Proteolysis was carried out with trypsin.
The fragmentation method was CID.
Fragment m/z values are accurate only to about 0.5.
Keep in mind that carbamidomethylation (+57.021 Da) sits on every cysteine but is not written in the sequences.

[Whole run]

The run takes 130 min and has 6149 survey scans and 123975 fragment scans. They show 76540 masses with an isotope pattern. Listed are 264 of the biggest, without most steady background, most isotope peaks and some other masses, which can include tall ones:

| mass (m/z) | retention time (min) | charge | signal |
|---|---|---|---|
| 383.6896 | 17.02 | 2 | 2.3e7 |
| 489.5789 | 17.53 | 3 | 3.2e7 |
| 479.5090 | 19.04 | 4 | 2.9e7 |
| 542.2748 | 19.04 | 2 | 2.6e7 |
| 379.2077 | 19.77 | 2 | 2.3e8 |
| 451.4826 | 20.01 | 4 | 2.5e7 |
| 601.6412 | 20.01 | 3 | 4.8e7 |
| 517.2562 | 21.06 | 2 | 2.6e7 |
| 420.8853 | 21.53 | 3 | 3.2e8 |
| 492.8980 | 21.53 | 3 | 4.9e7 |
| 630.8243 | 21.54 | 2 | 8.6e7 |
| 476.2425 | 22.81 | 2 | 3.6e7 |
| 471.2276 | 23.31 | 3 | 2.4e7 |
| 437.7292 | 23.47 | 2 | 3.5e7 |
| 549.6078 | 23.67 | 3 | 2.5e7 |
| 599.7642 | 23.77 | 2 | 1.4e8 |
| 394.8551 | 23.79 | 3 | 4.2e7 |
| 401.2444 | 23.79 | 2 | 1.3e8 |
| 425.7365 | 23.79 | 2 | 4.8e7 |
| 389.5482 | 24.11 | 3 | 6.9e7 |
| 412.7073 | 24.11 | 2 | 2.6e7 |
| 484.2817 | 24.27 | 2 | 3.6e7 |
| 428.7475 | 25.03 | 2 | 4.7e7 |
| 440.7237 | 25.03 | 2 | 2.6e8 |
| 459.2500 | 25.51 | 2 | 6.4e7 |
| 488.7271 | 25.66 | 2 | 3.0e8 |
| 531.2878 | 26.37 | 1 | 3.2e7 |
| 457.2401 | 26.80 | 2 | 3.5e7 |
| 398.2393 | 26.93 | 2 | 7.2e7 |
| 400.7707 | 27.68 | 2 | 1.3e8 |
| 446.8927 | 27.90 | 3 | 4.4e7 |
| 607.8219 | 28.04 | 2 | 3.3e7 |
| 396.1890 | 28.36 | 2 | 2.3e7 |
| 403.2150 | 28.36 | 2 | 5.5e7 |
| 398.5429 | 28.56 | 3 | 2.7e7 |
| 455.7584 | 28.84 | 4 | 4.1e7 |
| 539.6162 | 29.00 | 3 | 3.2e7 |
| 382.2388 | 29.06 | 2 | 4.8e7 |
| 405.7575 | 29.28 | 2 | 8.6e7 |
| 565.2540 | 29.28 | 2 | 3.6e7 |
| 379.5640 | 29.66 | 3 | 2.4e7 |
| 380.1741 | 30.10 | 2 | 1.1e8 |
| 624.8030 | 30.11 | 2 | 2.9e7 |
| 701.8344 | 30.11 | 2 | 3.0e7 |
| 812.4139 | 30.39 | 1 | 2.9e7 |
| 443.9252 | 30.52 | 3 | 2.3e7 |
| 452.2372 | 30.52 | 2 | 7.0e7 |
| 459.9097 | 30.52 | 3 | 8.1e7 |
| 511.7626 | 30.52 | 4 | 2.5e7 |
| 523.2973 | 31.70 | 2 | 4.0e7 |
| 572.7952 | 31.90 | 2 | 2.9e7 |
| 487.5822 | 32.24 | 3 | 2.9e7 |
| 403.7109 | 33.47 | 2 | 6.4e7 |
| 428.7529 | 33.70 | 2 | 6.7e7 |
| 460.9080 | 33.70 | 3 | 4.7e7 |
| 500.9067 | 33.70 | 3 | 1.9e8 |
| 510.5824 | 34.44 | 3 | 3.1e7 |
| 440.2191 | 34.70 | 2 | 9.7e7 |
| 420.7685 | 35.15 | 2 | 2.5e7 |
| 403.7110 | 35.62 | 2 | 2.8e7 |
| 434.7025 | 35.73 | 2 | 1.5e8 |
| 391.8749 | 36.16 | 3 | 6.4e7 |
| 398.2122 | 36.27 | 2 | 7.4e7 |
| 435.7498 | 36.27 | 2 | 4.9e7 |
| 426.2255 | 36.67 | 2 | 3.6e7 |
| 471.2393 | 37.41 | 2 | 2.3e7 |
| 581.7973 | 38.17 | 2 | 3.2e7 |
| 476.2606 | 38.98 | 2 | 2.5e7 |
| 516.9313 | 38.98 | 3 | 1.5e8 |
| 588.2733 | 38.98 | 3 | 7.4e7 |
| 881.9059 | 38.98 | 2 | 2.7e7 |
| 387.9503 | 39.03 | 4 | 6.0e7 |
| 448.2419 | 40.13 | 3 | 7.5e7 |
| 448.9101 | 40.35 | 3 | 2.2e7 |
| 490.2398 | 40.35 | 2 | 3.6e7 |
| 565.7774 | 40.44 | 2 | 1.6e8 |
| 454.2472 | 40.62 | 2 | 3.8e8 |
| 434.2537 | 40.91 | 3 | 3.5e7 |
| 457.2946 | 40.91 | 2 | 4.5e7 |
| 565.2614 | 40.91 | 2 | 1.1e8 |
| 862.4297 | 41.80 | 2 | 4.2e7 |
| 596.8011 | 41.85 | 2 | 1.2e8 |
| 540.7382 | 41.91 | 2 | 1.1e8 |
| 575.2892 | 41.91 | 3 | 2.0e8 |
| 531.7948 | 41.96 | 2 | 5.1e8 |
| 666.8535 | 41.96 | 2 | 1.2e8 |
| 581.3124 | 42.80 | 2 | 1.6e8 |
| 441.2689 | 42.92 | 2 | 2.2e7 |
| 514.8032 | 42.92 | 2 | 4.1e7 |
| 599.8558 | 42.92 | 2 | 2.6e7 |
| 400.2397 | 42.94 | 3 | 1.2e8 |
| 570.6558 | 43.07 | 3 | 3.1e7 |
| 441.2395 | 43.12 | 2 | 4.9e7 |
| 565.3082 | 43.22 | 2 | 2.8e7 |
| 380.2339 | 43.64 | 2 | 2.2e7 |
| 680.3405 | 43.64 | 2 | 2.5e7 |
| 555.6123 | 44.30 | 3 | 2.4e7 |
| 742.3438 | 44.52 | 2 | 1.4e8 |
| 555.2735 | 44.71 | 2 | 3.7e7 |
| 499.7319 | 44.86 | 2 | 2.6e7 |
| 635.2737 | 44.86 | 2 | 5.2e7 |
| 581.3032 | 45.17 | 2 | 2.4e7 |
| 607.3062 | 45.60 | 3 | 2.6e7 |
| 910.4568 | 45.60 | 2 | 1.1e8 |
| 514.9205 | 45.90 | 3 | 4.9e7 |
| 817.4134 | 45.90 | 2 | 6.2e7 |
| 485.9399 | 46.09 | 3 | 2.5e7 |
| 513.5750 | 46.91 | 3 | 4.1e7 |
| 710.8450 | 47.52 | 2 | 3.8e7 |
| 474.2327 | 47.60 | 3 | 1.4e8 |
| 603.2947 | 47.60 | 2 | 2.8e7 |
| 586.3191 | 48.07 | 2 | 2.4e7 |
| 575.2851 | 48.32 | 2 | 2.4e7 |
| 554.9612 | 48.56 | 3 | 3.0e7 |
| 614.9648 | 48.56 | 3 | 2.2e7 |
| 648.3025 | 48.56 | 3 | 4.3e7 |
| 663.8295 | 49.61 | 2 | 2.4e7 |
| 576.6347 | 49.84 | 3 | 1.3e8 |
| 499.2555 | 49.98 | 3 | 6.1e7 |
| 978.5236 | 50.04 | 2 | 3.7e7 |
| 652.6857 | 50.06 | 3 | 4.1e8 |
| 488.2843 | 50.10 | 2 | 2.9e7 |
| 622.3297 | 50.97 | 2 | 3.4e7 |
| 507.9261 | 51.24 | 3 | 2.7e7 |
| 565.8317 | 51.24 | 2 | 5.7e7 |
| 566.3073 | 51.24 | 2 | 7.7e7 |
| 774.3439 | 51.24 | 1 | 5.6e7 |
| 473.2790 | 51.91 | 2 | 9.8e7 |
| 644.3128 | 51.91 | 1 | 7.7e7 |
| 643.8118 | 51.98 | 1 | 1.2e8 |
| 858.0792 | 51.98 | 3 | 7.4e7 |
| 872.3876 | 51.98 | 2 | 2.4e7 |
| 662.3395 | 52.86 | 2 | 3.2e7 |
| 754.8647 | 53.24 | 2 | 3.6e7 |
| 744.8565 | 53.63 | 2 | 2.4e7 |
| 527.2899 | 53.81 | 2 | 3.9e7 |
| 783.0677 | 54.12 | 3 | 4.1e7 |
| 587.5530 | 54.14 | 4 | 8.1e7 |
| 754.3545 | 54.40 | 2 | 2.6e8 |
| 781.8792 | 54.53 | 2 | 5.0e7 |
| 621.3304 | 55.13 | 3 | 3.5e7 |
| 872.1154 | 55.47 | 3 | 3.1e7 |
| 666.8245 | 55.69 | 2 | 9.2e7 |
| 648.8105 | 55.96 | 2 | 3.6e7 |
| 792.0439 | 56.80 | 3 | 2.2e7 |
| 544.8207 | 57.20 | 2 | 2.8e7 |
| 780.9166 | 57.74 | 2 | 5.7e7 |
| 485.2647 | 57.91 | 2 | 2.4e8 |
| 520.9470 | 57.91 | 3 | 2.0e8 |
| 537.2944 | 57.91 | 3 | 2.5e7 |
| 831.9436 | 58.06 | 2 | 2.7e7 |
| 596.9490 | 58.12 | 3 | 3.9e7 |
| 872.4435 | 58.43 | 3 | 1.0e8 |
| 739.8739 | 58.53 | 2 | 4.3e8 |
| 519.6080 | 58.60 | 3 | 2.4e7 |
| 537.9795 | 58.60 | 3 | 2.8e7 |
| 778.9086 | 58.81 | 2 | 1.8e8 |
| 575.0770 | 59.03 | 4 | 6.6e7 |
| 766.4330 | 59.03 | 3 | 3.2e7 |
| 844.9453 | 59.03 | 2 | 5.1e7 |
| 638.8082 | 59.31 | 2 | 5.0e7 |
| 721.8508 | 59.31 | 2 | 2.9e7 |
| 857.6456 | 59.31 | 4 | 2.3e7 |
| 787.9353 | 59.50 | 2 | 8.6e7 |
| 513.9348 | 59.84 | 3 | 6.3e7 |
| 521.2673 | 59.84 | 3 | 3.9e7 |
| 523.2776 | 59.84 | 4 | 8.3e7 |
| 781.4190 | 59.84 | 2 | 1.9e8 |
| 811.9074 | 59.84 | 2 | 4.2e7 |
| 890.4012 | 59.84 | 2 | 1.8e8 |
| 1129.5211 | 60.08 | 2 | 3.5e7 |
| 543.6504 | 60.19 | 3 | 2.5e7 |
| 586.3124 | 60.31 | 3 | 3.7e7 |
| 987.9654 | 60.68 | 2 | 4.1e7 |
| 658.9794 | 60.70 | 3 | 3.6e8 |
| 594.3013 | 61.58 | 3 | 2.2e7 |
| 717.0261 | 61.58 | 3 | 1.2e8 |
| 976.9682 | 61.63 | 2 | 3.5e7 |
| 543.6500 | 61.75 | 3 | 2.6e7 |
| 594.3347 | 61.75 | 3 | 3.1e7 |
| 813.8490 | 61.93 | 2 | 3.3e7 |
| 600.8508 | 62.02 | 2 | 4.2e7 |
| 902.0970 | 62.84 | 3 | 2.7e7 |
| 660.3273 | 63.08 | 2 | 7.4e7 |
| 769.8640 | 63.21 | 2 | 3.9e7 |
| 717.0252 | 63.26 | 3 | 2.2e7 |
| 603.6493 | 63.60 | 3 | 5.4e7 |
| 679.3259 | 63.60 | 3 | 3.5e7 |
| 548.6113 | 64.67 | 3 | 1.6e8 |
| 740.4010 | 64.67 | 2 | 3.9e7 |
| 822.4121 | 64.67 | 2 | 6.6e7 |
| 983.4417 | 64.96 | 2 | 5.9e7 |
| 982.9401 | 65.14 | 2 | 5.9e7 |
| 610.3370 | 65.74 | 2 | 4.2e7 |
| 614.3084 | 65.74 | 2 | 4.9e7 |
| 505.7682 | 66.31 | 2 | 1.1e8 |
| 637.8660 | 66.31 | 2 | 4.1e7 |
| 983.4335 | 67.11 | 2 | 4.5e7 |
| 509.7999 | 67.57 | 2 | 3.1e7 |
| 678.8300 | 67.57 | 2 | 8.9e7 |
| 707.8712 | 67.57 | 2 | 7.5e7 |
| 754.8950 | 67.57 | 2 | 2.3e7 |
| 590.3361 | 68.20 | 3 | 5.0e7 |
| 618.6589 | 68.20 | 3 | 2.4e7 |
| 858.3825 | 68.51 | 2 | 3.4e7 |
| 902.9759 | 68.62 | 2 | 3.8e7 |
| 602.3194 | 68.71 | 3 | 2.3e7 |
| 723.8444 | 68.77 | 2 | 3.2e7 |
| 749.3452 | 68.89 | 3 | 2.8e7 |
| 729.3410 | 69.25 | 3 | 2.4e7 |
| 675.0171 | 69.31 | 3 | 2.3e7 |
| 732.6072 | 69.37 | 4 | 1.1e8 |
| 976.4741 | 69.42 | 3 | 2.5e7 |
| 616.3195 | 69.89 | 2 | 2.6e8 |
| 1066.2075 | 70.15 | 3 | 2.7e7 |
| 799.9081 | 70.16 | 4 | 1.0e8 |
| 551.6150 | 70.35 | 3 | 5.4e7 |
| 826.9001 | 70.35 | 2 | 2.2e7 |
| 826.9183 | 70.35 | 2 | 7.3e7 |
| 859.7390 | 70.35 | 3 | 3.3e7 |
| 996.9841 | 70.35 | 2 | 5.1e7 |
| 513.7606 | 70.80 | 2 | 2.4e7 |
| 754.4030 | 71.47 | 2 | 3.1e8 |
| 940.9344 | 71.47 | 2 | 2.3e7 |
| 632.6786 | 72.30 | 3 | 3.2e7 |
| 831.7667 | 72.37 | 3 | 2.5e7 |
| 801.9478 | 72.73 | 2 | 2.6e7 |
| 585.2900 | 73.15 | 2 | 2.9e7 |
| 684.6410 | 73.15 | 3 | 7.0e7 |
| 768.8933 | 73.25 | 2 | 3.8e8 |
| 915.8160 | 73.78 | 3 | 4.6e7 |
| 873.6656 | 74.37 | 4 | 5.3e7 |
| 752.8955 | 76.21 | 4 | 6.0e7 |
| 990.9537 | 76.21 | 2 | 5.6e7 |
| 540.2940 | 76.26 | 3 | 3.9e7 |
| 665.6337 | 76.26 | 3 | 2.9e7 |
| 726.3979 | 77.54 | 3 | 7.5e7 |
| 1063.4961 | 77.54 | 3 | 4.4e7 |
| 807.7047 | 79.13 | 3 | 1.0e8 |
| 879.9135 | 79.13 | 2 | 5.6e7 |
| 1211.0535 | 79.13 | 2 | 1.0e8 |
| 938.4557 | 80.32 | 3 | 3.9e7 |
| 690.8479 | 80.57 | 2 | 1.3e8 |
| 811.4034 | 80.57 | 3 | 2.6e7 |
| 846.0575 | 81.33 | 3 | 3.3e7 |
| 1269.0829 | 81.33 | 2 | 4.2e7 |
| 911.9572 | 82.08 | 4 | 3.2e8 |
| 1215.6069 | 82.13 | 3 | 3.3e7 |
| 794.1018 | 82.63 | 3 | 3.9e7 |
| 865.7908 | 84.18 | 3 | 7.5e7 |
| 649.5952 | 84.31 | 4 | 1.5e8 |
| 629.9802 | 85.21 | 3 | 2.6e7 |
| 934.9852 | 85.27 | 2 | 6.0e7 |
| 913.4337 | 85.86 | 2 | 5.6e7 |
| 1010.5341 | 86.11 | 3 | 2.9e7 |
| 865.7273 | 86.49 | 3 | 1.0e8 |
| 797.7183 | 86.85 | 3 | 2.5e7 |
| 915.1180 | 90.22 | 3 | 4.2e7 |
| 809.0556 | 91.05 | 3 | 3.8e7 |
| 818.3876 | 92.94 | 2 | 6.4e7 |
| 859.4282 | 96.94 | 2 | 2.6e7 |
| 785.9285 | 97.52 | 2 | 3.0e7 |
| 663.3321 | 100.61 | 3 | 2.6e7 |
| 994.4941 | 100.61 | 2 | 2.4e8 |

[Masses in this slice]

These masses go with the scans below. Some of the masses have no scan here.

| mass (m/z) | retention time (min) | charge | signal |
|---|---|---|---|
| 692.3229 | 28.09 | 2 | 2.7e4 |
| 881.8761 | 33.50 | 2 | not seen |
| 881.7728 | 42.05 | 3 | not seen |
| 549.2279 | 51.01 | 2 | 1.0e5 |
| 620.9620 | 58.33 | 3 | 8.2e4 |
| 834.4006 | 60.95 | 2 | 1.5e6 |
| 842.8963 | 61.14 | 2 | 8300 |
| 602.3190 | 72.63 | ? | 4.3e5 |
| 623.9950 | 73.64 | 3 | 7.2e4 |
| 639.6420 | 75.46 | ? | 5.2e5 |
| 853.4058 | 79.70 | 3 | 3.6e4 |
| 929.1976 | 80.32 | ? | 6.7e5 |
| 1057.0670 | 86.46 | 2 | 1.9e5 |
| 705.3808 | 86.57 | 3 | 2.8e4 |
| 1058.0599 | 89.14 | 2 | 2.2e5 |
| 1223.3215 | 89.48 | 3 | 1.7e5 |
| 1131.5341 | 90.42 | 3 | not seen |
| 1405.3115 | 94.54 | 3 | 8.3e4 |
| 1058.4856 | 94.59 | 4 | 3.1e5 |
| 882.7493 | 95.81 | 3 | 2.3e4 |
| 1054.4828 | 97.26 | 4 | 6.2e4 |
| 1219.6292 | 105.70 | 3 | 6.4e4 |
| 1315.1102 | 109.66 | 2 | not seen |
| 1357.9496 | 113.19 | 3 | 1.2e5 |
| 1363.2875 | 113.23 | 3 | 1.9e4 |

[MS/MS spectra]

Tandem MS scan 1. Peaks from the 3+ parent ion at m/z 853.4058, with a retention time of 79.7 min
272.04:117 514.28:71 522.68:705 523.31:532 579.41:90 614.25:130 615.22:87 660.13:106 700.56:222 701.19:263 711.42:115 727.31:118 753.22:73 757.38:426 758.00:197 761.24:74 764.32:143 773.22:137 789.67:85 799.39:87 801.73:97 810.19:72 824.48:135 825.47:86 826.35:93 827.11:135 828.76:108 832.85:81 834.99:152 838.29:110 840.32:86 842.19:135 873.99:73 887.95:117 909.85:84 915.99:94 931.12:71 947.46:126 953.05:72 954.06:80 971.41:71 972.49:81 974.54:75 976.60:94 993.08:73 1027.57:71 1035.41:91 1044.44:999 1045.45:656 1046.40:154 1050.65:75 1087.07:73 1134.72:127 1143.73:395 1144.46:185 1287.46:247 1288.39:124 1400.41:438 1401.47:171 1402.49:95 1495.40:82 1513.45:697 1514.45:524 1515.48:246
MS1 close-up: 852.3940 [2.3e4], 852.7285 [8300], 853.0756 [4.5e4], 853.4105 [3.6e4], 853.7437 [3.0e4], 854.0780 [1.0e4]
Explained peaks: 1044.44 -> y9, 522.68 -> b12(2+) or y9(2+), 1513.45 -> b16, 1045.45 -> y9 13C, 1514.45 -> b16 13C, 1400.41 -> b15, 757.38 -> b16(2+), 1143.73 -> b23(2+), 701.19 -> b15(2+), 1287.46 -> b14, 758.00 -> y13(2+), 1401.47 -> b15 13C, 614.25 -> y5, 947.46 -> y8, 1288.39 -> b14 13C, 727.31 -> y6, 272.04 -> y2, 915.99 -> b19(2+), 579.41 -> y10(2+), 972.49 -> b20(2+)
First choice: AGAGEVN[Deamidated]GDVGDEDLLPGYLNDIPR picked at isotope +1 (0.90)

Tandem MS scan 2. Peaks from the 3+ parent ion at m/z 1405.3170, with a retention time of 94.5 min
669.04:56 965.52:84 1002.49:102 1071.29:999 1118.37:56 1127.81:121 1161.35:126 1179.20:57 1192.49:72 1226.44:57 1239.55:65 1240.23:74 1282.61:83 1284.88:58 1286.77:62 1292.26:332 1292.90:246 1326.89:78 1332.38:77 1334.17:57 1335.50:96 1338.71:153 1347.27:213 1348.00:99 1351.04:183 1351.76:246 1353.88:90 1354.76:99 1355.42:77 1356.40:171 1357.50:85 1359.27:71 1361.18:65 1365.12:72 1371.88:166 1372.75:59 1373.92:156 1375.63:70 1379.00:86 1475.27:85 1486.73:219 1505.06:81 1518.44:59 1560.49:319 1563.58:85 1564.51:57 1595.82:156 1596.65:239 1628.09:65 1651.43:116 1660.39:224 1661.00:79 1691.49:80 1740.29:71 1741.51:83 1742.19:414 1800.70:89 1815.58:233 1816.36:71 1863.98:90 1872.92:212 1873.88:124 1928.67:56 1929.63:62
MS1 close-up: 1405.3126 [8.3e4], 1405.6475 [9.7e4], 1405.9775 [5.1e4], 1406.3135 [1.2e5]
Explained peaks: 1071.29 -> y18(2+), 1742.19 -> y29(2+), 1292.26 -> y22(2+), 1560.49 -> y26(2+), 1815.58 -> y30(2+), 1660.39 -> y28(2+), 1486.73 -> y25(2+), 1872.92 -> y31(2+), 1595.82 -> y27(2+), 1373.92 -> y11 or b11, 1127.81 -> y19(2+), 1651.43 -> y28-18(2+), 1002.49 -> y8, 1348.00 -> b23-18(2+) or y23-18(2+), 1863.98 -> y31-18(2+)
First choice: LNEIDFYEAFMEEPMTIPDKPNSEEEIVSFVEEHR (0.99)

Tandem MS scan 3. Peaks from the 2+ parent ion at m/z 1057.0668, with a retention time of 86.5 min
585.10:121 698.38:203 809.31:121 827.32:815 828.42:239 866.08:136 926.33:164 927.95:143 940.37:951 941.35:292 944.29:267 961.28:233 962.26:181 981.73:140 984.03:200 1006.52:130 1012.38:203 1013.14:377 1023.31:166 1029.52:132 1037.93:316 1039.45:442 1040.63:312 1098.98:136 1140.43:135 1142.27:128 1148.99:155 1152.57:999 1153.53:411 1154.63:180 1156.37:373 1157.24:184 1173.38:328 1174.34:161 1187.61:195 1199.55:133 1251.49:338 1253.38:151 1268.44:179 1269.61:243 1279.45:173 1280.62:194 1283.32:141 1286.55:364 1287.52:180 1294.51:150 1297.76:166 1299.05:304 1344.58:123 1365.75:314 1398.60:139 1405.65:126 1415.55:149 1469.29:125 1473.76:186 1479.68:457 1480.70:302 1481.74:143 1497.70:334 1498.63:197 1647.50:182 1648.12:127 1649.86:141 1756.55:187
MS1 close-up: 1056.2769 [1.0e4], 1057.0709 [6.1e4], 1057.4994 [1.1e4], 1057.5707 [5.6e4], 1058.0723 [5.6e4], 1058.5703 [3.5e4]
Explained peaks: 1152.57 -> y11, 940.37 -> y9, 827.32 -> y8, 1479.68 -> y14, 1039.45 -> y10, 1153.53 -> y11 13C, 1286.55 -> b12, 1251.49 -> y12, 1173.38 -> b11, 1365.75 -> y13, 1040.63 -> y10 13C, 1480.70 -> y14 13C, 941.35 -> y9 13C, 944.29 -> b9-17, 828.42 -> y8 13C, 961.28 -> b9, 698.38 -> y7, 962.26 -> b9 13C, 1287.52 -> b12 13C, 1268.44 -> b12-18, 1174.34 -> b11 13C, 1415.55 -> b13, 1649.86 -> y16, 1398.60 -> b13-17, 809.31 -> y8-18, 585.10 -> y6
First choice: SDFNGLNNVLVIELGGNPLK (0.99)

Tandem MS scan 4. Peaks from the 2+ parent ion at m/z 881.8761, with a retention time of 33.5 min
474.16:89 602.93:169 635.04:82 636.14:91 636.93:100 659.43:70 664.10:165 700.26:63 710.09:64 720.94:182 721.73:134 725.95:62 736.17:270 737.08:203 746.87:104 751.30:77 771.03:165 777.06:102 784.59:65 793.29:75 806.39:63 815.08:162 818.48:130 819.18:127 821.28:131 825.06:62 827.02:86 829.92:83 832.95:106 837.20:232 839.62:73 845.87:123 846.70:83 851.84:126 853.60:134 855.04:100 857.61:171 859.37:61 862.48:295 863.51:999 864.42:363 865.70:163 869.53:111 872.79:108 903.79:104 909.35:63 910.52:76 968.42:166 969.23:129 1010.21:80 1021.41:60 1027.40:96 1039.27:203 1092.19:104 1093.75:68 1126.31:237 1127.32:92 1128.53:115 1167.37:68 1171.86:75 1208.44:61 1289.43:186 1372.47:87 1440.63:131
Explained peaks: 736.17 -> y8, 1126.31 -> y12, 837.20 -> y9, 1039.27 -> y11, 1289.43 -> y13, 968.42 -> y10, 969.23 -> y10 13C, 819.18 -> y9-18, 872.79 -> parent-18(2+), 777.06 -> b8-18, 1027.40 -> b10, 1127.32 -> y12 13C, 474.16 -> b5, 635.04 -> y7, 1167.37 -> b12-18, 1021.41 -> y11-18
First choice: ADSAEYSAMTTGGQ[Deamidated]SSAK (0.90)

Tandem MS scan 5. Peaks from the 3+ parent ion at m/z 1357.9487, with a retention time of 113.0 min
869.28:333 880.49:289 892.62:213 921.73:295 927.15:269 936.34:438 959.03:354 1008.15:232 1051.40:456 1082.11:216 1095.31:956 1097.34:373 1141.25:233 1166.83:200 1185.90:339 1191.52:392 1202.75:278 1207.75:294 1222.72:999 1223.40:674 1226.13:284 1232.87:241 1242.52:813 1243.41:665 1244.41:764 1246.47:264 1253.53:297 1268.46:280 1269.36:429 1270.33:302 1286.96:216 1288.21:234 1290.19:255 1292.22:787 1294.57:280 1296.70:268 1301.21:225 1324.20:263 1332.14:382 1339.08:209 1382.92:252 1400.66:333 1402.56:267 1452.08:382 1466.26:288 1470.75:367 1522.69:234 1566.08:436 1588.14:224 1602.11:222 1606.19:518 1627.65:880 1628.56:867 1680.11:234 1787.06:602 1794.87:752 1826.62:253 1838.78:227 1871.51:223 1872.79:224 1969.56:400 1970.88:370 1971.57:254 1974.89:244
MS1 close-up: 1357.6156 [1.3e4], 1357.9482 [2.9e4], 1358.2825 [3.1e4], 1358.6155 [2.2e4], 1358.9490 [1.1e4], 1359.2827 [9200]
Explained peaks: 1222.72 -> y22(2+), 1095.31 -> y9, 1627.65 -> b15, 1242.52 -> y10, 1243.41 -> y10 13C, 1051.40 -> y19(2+), 1470.75 -> y12, 869.28 -> y7, 1466.26 -> y26(2+), 1268.46 -> b12, 1402.56 -> y25(2+), 1522.69 -> y27(2+), 1838.78 -> b34-18(2+), 1301.21 -> b25(2+), 1602.11 -> b30(2+)
First choice: SLGQNPTEAELQDMINEVDADGN[Deamidated]GTIDFPEFLTMMAR picked at isotope +1 (0.80)

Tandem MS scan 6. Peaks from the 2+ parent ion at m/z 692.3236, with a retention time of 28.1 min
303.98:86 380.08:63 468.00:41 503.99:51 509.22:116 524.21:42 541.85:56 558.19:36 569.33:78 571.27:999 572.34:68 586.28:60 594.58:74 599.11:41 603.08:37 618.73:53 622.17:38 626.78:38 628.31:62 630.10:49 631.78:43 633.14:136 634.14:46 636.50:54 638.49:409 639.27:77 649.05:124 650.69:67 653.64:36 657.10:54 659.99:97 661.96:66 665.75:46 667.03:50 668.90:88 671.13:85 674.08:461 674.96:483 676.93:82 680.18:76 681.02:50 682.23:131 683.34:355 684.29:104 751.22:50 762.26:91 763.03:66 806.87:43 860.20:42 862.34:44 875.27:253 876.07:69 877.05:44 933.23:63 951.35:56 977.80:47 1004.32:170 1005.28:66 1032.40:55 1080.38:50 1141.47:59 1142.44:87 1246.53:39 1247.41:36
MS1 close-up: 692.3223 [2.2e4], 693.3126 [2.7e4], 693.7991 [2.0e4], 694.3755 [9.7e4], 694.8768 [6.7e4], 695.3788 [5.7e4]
Explained peaks: 571.27 -> y9(2+), 683.34 -> parent-18(2+), 875.27 -> y7, 1004.32 -> y8, 633.14 -> y5, 509.22 -> b4, 762.26 -> y6, 303.98 -> y2, 1005.28 -> y8 13C, 380.08 -> b3, 933.23 -> b8-18, 1141.47 -> y9, 951.35 -> b8, 503.99 -> y4, 1080.38 -> b9, 751.22 -> b6, 634.14 -> y5 13C, 862.34 -> b7-18, 622.17 -> b5
First choice: IQ[Deamidated]HELEEAEER (0.50); alternatively LQ[Deamidated]HELEEAEER (0.50)
Mass alone cannot separate the I and L versions.

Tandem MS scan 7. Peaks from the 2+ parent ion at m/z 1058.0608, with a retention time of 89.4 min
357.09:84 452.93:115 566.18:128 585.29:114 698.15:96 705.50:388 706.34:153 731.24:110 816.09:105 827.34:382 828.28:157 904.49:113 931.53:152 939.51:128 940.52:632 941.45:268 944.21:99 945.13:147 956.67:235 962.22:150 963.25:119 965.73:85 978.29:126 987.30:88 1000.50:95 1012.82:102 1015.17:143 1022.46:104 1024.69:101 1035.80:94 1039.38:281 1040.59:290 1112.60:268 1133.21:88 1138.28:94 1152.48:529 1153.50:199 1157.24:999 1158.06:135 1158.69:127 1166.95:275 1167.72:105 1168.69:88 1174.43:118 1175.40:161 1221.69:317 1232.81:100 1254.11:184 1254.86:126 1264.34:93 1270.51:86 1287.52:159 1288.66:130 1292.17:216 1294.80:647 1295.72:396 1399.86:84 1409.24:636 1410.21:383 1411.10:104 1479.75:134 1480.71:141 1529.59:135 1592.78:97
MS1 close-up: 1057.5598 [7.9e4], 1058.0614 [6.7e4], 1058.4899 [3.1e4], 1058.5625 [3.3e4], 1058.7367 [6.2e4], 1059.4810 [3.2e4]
Explained peaks: 940.52 -> y9, 1152.48 -> y11, 827.34 -> y8, 1039.38 -> y10, 941.45 -> y9 13C, 956.67 -> y18(2+), 1153.50 -> y11 13C, 1287.52 -> b12, 828.28 -> y8 13C, 962.22 -> b9, 945.13 -> b9-17, 1480.71 -> y14 13C, 1529.59 -> b14, 1479.75 -> y14, 1288.66 -> b12 13C, 1174.43 -> b11, 585.29 -> y6, 731.24 -> b7-18, 1022.46 -> y10-17, 944.21 -> b9-18, 1592.78 -> y15, 698.15 -> y7, 1270.51 -> b12-17, 357.09 -> y3
First choice: SDFN[Deamidated]GLNNVLVIELGGNPLK picked at isotope +1 (0.80)

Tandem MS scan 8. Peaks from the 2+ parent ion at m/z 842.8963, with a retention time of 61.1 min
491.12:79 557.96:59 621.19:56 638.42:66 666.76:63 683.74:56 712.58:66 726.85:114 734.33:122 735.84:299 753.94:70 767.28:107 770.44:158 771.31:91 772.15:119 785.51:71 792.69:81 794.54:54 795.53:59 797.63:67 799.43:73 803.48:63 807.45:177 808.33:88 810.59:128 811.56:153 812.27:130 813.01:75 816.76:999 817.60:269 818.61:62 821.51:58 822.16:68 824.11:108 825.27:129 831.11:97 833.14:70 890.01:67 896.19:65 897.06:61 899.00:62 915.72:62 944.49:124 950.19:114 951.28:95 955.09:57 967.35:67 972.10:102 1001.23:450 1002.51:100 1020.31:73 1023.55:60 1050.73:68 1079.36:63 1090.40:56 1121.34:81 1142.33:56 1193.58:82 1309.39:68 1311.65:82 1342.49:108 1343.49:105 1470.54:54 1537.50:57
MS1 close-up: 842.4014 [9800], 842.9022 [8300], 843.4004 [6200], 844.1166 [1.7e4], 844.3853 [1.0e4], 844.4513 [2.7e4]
Explained peaks: 735.84 -> y13(2+), 726.85 -> y13-18(2+), 1342.49 -> y12, 767.28 -> y7, 1343.49 -> y12 13C, 1193.58 -> b10, 491.12 -> y5, 785.51 -> y14(2+), 638.42 -> y6, 1537.50 -> b14, 1470.54 -> y13
First choice: NVQAEEM[Oxidation]VEFSSGLK picked at isotope +1 (0.40)

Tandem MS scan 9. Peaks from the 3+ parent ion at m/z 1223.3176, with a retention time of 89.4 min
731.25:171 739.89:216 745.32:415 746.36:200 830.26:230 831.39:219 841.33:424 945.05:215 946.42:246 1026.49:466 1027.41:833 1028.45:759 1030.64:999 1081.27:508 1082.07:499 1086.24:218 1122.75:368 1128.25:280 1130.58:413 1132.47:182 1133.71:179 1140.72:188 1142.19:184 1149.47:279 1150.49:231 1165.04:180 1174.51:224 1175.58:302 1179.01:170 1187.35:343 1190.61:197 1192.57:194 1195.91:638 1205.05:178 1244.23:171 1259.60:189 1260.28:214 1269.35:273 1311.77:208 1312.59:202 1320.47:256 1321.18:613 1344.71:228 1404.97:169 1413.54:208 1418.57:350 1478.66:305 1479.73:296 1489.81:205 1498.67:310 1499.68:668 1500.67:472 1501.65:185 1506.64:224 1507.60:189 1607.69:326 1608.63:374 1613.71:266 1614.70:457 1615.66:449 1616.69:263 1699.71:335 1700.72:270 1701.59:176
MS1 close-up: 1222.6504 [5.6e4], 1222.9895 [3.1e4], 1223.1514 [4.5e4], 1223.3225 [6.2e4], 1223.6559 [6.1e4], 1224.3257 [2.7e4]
Explained peaks: 1030.64 -> y17(2+), 1027.41 -> y8, 1195.91 -> y20(2+), 1321.18 -> b23(2+), 1081.27 -> y18(2+), 841.33 -> y7, 1608.63 -> b14, 1607.69 -> y13, 1478.66 -> y12, 1479.73 -> y12 13C, 1344.71 -> y23(2+), 739.89 -> y12(2+), 1259.60 -> y21(2+), 1132.47 -> b10-18
First choice: LQVFLN[Deamidated]TYGIQTQTPQQVEPIQIWPQQELVK (0.40); alternatively LQ[Deamidated]VFLNTYGIQTQTPQQVEPIQIWPQQELVK (0.30); alternatively LQVFLNTYGIQTQ[Deamidated]TPQQVEPIQIWPQQELVK (0.05)
These differ only in where the modification sits.

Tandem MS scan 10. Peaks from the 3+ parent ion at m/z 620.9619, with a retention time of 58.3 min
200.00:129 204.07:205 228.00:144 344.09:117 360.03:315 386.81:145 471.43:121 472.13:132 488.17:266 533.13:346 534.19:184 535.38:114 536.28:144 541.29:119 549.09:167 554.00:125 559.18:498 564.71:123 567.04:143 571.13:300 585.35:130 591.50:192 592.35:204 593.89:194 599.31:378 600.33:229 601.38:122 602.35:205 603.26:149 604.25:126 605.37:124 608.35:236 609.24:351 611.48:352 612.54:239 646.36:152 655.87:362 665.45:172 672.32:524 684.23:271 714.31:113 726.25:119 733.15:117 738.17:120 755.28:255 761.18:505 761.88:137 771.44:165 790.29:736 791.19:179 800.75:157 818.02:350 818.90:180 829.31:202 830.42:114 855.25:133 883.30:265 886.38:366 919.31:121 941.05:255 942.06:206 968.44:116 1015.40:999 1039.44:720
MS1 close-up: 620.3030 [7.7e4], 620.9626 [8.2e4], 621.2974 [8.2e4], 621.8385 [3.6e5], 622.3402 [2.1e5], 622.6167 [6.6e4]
Explained peaks: 790.29 -> y7, 599.31 -> b5, 655.87 -> b12-18(2+), 533.13 -> y4, 608.35 -> b11(2+), 829.31 -> b7, 791.19 -> y7 13C, 646.36 -> y5, 536.28 -> b9(2+), 472.13 -> b8(2+) or a4, 564.71 -> b10(2+), 919.31 -> y8, 344.09 -> a3, 733.15 -> y6, 830.42 -> b7 13C, 714.31 -> b6
First choice: LEQ[Deamidated]QVDDLEGSLEQEK (0.50); alternatively LEQQ[Deamidated]VDDLEGSLEQEK (0.45)
These differ only in where the modification sits.

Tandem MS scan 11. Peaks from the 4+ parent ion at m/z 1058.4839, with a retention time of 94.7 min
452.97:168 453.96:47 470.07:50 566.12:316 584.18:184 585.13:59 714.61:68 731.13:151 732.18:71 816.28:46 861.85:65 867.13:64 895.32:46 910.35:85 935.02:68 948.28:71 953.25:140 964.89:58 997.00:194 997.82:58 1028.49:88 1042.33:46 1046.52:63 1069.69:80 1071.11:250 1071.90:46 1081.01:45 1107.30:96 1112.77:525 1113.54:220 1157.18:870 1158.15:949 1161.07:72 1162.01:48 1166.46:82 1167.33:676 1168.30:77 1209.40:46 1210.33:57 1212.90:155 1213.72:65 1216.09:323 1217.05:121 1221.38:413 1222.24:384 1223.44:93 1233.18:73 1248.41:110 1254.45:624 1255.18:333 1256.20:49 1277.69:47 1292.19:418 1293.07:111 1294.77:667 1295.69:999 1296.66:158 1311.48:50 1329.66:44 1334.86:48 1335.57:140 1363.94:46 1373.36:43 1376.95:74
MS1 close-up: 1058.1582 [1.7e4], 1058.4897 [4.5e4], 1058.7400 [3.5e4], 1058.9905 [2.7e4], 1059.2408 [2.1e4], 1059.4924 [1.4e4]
Explained peaks: 1167.33 -> y29(3+), 1254.45 -> y31(3+), 1112.77 -> y28(3+), 1292.19 -> y32(3+), 1255.18 -> b21-18(2+), 1071.11 -> y18(2+), 997.00 -> y25(3+), 953.25 -> y24(3+), 910.35 -> y23(3+), 1069.69 -> y27(3+), 470.07 -> b4, 895.32 -> b7
First choice: LNEIDFYEAFMEEPM[Oxidation]TIPDKPNSEEEIVSFVEEHR picked at isotope +1 (0.30)

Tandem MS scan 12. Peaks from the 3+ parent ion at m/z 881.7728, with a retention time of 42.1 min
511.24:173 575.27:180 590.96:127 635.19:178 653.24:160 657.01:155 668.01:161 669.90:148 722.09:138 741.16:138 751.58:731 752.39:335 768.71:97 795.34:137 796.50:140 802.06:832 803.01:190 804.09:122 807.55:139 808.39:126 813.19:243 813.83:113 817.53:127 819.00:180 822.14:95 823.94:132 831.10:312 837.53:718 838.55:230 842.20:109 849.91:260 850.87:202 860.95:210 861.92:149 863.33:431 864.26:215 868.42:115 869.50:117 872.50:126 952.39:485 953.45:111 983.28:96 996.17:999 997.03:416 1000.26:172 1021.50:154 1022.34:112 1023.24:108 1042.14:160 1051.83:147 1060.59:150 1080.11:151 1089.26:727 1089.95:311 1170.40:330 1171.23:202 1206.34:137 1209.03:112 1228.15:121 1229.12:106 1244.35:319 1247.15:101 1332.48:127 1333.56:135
Explained peaks: 996.17 -> y19(2+), 802.06 -> y15(2+), 751.58 -> y14(2+), 1089.26 -> y21(2+), 837.53 -> y16(2+), 952.39 -> y18(2+) or b9-18, 1170.40 -> y22(2+) or b23(2+), 635.19 -> b6-18, 653.24 -> b6, 1021.50 -> y9, 1060.59 -> y20(2+), 796.50 -> y7, 1333.56 -> y12, 1228.15 -> y23(2+), 869.50 -> b8, 1022.34 -> y9 13C
First choice: TSDYGQ[Deamidated]SETATPALAQPQPAKPVER (0.60); alternatively TSDYGQSETATPALAQPQPAKPVER picked at isotope +1 (0.35)
The extra dalton could be deamidation or an isotope peak.

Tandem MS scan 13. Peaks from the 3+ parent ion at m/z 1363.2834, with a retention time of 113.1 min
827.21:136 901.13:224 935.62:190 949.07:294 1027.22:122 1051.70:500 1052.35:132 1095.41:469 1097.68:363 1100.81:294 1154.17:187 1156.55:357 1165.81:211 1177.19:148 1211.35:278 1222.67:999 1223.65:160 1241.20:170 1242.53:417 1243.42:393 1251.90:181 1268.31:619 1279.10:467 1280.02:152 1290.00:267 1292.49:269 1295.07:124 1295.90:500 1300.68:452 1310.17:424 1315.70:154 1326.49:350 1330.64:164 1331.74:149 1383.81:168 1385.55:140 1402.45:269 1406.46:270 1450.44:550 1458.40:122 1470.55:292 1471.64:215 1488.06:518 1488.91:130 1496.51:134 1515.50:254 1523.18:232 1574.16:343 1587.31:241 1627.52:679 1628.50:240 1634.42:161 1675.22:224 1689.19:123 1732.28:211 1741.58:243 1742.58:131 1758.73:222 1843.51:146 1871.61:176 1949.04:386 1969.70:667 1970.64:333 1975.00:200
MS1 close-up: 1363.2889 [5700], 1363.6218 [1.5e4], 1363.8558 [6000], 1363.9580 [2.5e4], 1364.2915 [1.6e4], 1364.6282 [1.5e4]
Explained peaks: 1222.67 -> y22(2+), 1268.31 -> b12, 1051.70 -> y19(2+), 1095.41 -> y9, 1279.10 -> y23(2+), 1242.53 -> y10, 1243.42 -> y10 13C, 1100.81 -> y20(2+), 1470.55 -> y12, 901.13 -> y16(2+), 1471.64 -> y12 13C, 1165.81 -> y21(2+), 827.21 -> b8, 1496.51 -> b28(2+), 1027.22 -> b10
First choice: SLGQNPTEAELQDM[Oxidation]INEVDADGN[Deamidated]GTIDFPEFLTMMAR picked at isotope +1 (0.80); alternatively SLGQNPTEAELQDM[Oxidation]IN[Deamidated]EVDADGNGTIDFPEFLTMMAR picked at isotope +1 (0.05)

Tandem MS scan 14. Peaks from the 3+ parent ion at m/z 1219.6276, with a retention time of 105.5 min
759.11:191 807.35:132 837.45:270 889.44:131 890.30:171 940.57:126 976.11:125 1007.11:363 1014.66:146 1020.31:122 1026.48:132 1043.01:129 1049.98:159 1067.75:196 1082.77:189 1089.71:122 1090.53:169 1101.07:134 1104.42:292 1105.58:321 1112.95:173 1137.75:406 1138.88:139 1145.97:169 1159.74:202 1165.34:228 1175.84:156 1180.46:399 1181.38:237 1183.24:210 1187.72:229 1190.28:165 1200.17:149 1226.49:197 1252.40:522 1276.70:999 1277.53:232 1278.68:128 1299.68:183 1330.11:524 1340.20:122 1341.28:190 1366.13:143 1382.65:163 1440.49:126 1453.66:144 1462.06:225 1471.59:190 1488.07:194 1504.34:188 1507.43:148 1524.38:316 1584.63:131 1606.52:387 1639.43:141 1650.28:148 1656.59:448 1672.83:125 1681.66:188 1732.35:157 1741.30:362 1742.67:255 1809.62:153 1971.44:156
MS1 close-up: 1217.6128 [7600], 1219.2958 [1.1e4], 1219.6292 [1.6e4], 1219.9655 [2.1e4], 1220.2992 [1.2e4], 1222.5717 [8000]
Explained peaks: none made
First choice: no confident match

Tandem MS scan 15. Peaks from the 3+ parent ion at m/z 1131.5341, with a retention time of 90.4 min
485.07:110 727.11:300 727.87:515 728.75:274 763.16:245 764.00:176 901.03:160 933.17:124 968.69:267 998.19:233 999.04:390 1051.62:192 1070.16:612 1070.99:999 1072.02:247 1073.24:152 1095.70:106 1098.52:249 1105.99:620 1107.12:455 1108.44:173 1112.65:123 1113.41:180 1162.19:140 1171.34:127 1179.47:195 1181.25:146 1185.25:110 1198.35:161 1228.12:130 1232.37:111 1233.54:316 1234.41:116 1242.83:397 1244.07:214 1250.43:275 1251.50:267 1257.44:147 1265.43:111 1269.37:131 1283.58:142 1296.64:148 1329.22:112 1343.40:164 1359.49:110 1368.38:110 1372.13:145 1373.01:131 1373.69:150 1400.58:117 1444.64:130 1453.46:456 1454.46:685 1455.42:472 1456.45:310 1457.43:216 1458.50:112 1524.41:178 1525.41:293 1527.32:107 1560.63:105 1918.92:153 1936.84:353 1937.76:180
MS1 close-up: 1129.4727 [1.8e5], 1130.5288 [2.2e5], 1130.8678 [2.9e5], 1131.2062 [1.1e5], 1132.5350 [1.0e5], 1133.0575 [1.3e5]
Explained peaks: 1454.46 -> b25(2+), 1105.99 -> y20(2+), 1242.83 -> y22(2+), 485.07 -> y5
First choice: MWDVSTGMCLMTLVGHDN[Deamidated]WVRGVLFHSGGK picked at isotope +1 (0.25)

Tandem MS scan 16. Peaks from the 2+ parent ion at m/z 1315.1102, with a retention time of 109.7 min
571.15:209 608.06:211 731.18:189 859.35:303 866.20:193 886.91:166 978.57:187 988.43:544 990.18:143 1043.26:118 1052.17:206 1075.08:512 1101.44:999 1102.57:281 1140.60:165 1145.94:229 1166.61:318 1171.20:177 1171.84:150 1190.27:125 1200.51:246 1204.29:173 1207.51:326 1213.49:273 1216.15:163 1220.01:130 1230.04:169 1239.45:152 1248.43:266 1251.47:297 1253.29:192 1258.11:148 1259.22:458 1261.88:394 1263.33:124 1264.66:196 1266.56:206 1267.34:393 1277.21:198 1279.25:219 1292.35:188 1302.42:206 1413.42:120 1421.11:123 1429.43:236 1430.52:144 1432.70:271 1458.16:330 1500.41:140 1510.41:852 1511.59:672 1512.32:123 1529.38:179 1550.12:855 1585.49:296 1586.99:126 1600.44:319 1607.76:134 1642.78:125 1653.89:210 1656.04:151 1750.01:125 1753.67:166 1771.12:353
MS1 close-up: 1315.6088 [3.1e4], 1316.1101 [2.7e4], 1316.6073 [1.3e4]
Explained peaks: 1101.44 -> y9, 988.43 -> y8, 1166.61 -> y21(2+), 859.35 -> y7, 1102.57 -> y9 13C, 1200.51 -> y10, 1429.43 -> b13, 571.15 -> y5, 866.20 -> b8, 731.18 -> y6, 1753.67 -> b16-17, 1239.45 -> b11-18, 1430.52 -> b13 13C
First choice: [Gln->pyro-Glu]-QWPGDAVEMEMATVLEQCPSIVR (0.90)

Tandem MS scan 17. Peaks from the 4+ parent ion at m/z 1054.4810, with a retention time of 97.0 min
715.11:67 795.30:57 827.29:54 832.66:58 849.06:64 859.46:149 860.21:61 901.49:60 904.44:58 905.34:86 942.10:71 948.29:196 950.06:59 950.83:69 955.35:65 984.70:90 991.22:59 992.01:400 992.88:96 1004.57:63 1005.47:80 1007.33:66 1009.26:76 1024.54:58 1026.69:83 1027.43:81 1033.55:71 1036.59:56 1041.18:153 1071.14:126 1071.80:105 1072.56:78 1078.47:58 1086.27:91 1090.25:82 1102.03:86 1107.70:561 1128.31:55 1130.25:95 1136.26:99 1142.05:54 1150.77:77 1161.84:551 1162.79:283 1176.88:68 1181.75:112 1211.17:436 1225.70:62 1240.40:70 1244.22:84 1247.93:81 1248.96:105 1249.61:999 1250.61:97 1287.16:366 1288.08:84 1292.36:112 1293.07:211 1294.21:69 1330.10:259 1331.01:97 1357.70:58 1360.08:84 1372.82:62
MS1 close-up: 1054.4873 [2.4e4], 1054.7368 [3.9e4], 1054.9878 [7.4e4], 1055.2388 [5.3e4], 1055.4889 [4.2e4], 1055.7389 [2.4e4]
Explained peaks: 1161.84 -> y29(3+), 1071.14 -> y18(2+), 1292.36 -> y22(2+), 1078.47 -> b9-18
First choice: LN[Deamidated]EIDFYEAFMEEPMTIPDKPNSEEEIVSFVEEHR (0.30); alternatively LNEIDFYEAFMEEPMTIPDKPN[Deamidated]SEEEIVSFVEEHR (0.25); alternatively LNEIDFYEAFMEEPMTIPDKPNSEEEIVSFVEEHR picked at isotope +1 (0.05)

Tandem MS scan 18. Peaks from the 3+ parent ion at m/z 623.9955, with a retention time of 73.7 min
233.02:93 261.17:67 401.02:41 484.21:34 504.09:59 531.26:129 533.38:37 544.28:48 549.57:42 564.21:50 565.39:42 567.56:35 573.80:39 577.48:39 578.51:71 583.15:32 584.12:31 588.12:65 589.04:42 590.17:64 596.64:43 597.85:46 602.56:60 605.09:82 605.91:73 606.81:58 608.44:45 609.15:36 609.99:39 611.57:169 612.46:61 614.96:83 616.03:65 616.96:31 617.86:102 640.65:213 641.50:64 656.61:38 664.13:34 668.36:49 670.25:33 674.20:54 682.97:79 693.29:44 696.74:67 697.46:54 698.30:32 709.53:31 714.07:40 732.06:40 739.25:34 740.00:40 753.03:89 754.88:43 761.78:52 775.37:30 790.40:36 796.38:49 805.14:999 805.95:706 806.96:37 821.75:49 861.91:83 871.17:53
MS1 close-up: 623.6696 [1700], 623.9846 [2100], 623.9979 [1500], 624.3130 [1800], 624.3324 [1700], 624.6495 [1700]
Explained peaks: 805.14 -> y14(2+), 640.65 -> y11(2+), 233.02 -> a2, 753.03 -> y13-18(2+), 861.91 -> y15(2+), 605.09 -> y10(2+), 261.17 -> b2, 790.40 -> b7, 709.53 -> y6
First choice: FLSELAQ[Deamidated]LEENVHLAR (0.95)

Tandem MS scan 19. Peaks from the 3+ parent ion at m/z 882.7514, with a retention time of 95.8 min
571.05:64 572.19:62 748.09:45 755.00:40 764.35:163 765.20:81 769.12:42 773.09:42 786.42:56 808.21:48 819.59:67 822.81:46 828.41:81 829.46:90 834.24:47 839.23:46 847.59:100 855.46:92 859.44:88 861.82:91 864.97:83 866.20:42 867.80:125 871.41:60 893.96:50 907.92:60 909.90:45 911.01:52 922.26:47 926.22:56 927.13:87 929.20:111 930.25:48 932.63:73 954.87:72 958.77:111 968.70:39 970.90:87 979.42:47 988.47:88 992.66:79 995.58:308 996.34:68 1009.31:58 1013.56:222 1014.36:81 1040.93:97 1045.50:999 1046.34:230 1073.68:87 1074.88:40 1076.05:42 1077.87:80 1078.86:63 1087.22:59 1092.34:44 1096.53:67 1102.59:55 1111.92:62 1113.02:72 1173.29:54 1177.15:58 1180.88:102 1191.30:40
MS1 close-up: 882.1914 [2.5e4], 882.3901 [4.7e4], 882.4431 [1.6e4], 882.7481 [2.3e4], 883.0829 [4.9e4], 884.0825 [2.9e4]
Explained peaks: 764.35 -> b14-18(2+), 958.77 -> b17(2+), 855.46 -> a8, 988.47 -> y8, 859.44 -> y7
First choice: QWPGDAVEMEMATVLEQCPSIVR (0.60)

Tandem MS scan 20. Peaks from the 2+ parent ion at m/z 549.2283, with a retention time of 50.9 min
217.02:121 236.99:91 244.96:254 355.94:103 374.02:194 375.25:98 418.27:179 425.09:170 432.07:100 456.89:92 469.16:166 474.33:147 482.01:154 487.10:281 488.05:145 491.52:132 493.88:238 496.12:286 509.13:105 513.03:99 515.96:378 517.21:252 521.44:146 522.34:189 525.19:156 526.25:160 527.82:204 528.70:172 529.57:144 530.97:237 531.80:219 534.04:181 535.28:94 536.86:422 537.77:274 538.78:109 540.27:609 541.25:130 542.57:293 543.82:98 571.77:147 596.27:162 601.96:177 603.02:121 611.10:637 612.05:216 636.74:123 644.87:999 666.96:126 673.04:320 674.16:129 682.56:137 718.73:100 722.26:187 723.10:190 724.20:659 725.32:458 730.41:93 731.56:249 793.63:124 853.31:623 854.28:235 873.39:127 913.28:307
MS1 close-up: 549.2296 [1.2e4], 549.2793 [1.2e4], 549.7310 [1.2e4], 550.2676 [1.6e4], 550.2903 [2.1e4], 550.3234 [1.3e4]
Explained peaks: 724.20 -> y6, 611.10 -> y5, 853.31 -> y7, 540.27 -> parent-18(2+), 673.04 -> b6, 496.12 -> y4, 487.10 -> b4, 244.96 -> b2, 854.28 -> y7 13C, 612.05 -> y5 13C, 374.02 -> b3, 425.09 -> y3, 674.16 -> b6 13C, 217.02 -> a2, 355.94 -> b3-18
First choice: N[Deamidated]EELDAMM[Oxidation]K (0.55); alternatively N[Deamidated]EELDAM[Oxidation]MK (0.40)
These differ only in where the modification sits.

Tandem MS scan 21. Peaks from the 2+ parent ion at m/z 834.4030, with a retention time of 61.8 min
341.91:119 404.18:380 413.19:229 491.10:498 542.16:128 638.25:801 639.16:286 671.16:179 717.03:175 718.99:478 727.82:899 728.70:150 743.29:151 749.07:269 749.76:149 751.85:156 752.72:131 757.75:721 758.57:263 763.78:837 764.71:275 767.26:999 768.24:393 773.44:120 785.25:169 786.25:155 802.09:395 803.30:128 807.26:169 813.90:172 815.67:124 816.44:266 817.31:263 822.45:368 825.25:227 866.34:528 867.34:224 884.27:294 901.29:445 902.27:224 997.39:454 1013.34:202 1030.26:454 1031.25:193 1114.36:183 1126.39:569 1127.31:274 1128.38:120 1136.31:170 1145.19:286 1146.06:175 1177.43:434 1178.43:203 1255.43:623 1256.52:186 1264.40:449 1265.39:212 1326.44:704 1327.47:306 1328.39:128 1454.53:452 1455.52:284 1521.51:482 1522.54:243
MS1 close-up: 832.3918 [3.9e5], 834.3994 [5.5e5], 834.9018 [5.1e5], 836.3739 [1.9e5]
Explained peaks: 767.26 -> y7, 727.82 -> y13(2+), 638.25 -> y6, 1326.44 -> y12, 1255.43 -> y11, 1126.39 -> y10, 866.34 -> y8, 491.10 -> y5, 1521.51 -> b14, 1030.26 -> b9, 997.39 -> y9, 1454.53 -> y13, 1264.40 -> b11, 901.29 -> b8, 1177.43 -> b10, 802.09 -> b7, 768.24 -> y7 13C, 404.18 -> y4, 1327.47 -> y12 13C, 884.27 -> b8-17, 639.16 -> y6 13C, 1455.52 -> y13 13C, 1127.31 -> y10 13C, 1522.54 -> b14 13C, 413.19 -> b4, 825.25 -> parent-18(2+), 902.27 -> b8 13C, 867.34 -> y8 13C, 1265.39 -> b11 13C, 1178.43 -> b10 13C, 1013.34 -> b9-17, 1031.25 -> b9 13C, 1256.52 -> y11 13C, 671.16 -> b6, 785.25 -> b7-17, 542.16 -> b5, 341.91 -> b3
First choice: NVQAEEMVEFSSGLK (0.99)

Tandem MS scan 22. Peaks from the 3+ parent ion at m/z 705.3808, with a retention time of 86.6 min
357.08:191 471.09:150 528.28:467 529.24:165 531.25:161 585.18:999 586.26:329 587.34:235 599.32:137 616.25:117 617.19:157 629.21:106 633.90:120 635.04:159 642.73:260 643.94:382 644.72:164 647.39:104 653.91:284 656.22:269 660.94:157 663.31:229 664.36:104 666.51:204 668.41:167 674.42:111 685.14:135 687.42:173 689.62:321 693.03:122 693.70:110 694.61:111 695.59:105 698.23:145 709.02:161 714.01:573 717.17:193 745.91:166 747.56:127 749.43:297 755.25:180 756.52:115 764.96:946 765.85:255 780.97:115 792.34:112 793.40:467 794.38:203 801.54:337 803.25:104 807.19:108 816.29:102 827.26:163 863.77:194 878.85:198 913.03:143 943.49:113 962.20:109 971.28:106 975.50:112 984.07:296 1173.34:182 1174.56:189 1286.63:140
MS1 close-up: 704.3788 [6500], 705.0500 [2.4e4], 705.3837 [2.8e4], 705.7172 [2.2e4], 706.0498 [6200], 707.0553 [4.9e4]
Explained peaks: 585.18 -> y6, 764.96 -> b14(2+), 528.28 -> y5, 793.40 -> b15(2+), 643.94 -> b12(2+), 586.26 -> y6 13C, 984.07 -> b19(2+), 878.85 -> b17(2+), 357.08 -> y3, 1173.34 -> b11, 529.24 -> y5 13C, 827.26 -> y8, 617.19 -> b6-17 or y12-18(2+), 471.09 -> y4, 698.23 -> y7, 1286.63 -> b12
First choice: SDFNGLNNVLVIELGGNPLK picked at isotope +1 (0.90)

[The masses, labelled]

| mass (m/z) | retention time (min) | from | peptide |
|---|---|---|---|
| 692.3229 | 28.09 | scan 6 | IQ[Deamidated]HELEEAEER (I or L uncertain) |
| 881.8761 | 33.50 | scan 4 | ADSAEYSAMTTGGQ[Deamidated]SSAK |
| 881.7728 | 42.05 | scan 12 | TSDYGQ[Deamidated]SETATPALAQPQPAKPVER (uncertain) |
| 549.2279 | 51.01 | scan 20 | N[Deamidated]EELDAMM[Oxidation]K (site uncertain) |
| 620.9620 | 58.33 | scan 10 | LEQ[Deamidated]QVDDLEGSLEQEK (site uncertain) |
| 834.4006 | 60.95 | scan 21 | NVQAEEMVEFSSGLK |
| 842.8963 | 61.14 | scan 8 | NVQAEEM[Oxidation]VEFSSGLK picked at isotope +1 (only a guess) |
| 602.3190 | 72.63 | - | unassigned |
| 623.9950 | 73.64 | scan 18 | FLSELAQ[Deamidated]LEENVHLAR |
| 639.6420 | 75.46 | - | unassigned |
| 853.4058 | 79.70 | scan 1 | AGAGEVN[Deamidated]GDVGDEDLLPGYLNDIPR picked at isotope +1 |
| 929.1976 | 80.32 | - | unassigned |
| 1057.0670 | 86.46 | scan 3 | SDFNGLNNVLVIELGGNPLK |
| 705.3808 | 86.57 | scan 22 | SDFNGLNNVLVIELGGNPLK picked at isotope +1 |
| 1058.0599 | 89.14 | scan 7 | SDFN[Deamidated]GLNNVLVIELGGNPLK picked at isotope +1 (uncertain) |
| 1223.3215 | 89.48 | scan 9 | LQVFLN[Deamidated]TYGIQTQTPQQVEPIQIWPQQELVK (only a guess) |
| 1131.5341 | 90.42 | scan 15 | MWDVSTGMCLMTLVGHDN[Deamidated]WVRGVLFHSGGK picked at isotope +1 (only a guess) |
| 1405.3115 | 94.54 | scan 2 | LNEIDFYEAFMEEPMTIPDKPNSEEEIVSFVEEHR |
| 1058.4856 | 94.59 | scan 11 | LNEIDFYEAFMEEPM[Oxidation]TIPDKPNSEEEIVSFVEEHR picked at isotope +1 (only a guess) |
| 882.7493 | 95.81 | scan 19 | QWPGDAVEMEMATVLEQCPSIVR (uncertain) |
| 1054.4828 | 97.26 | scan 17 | LN[Deamidated]EIDFYEAFMEEPMTIPDKPNSEEEIVSFVEEHR (only a guess) |
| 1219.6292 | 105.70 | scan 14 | unassigned |
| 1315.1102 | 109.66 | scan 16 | [Gln->pyro-Glu]-QWPGDAVEMEMATVLEQCPSIVR |
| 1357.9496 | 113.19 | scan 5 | SLGQNPTEAELQDMINEVDADGN[Deamidated]GTIDFPEFLTMMAR picked at isotope +1 (uncertain) |
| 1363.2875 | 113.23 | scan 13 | SLGQNPTEAELQDM[Oxidation]INEVDADGN[Deamidated]GTIDFPEFLTMMAR picked at isotope +1 (uncertain) |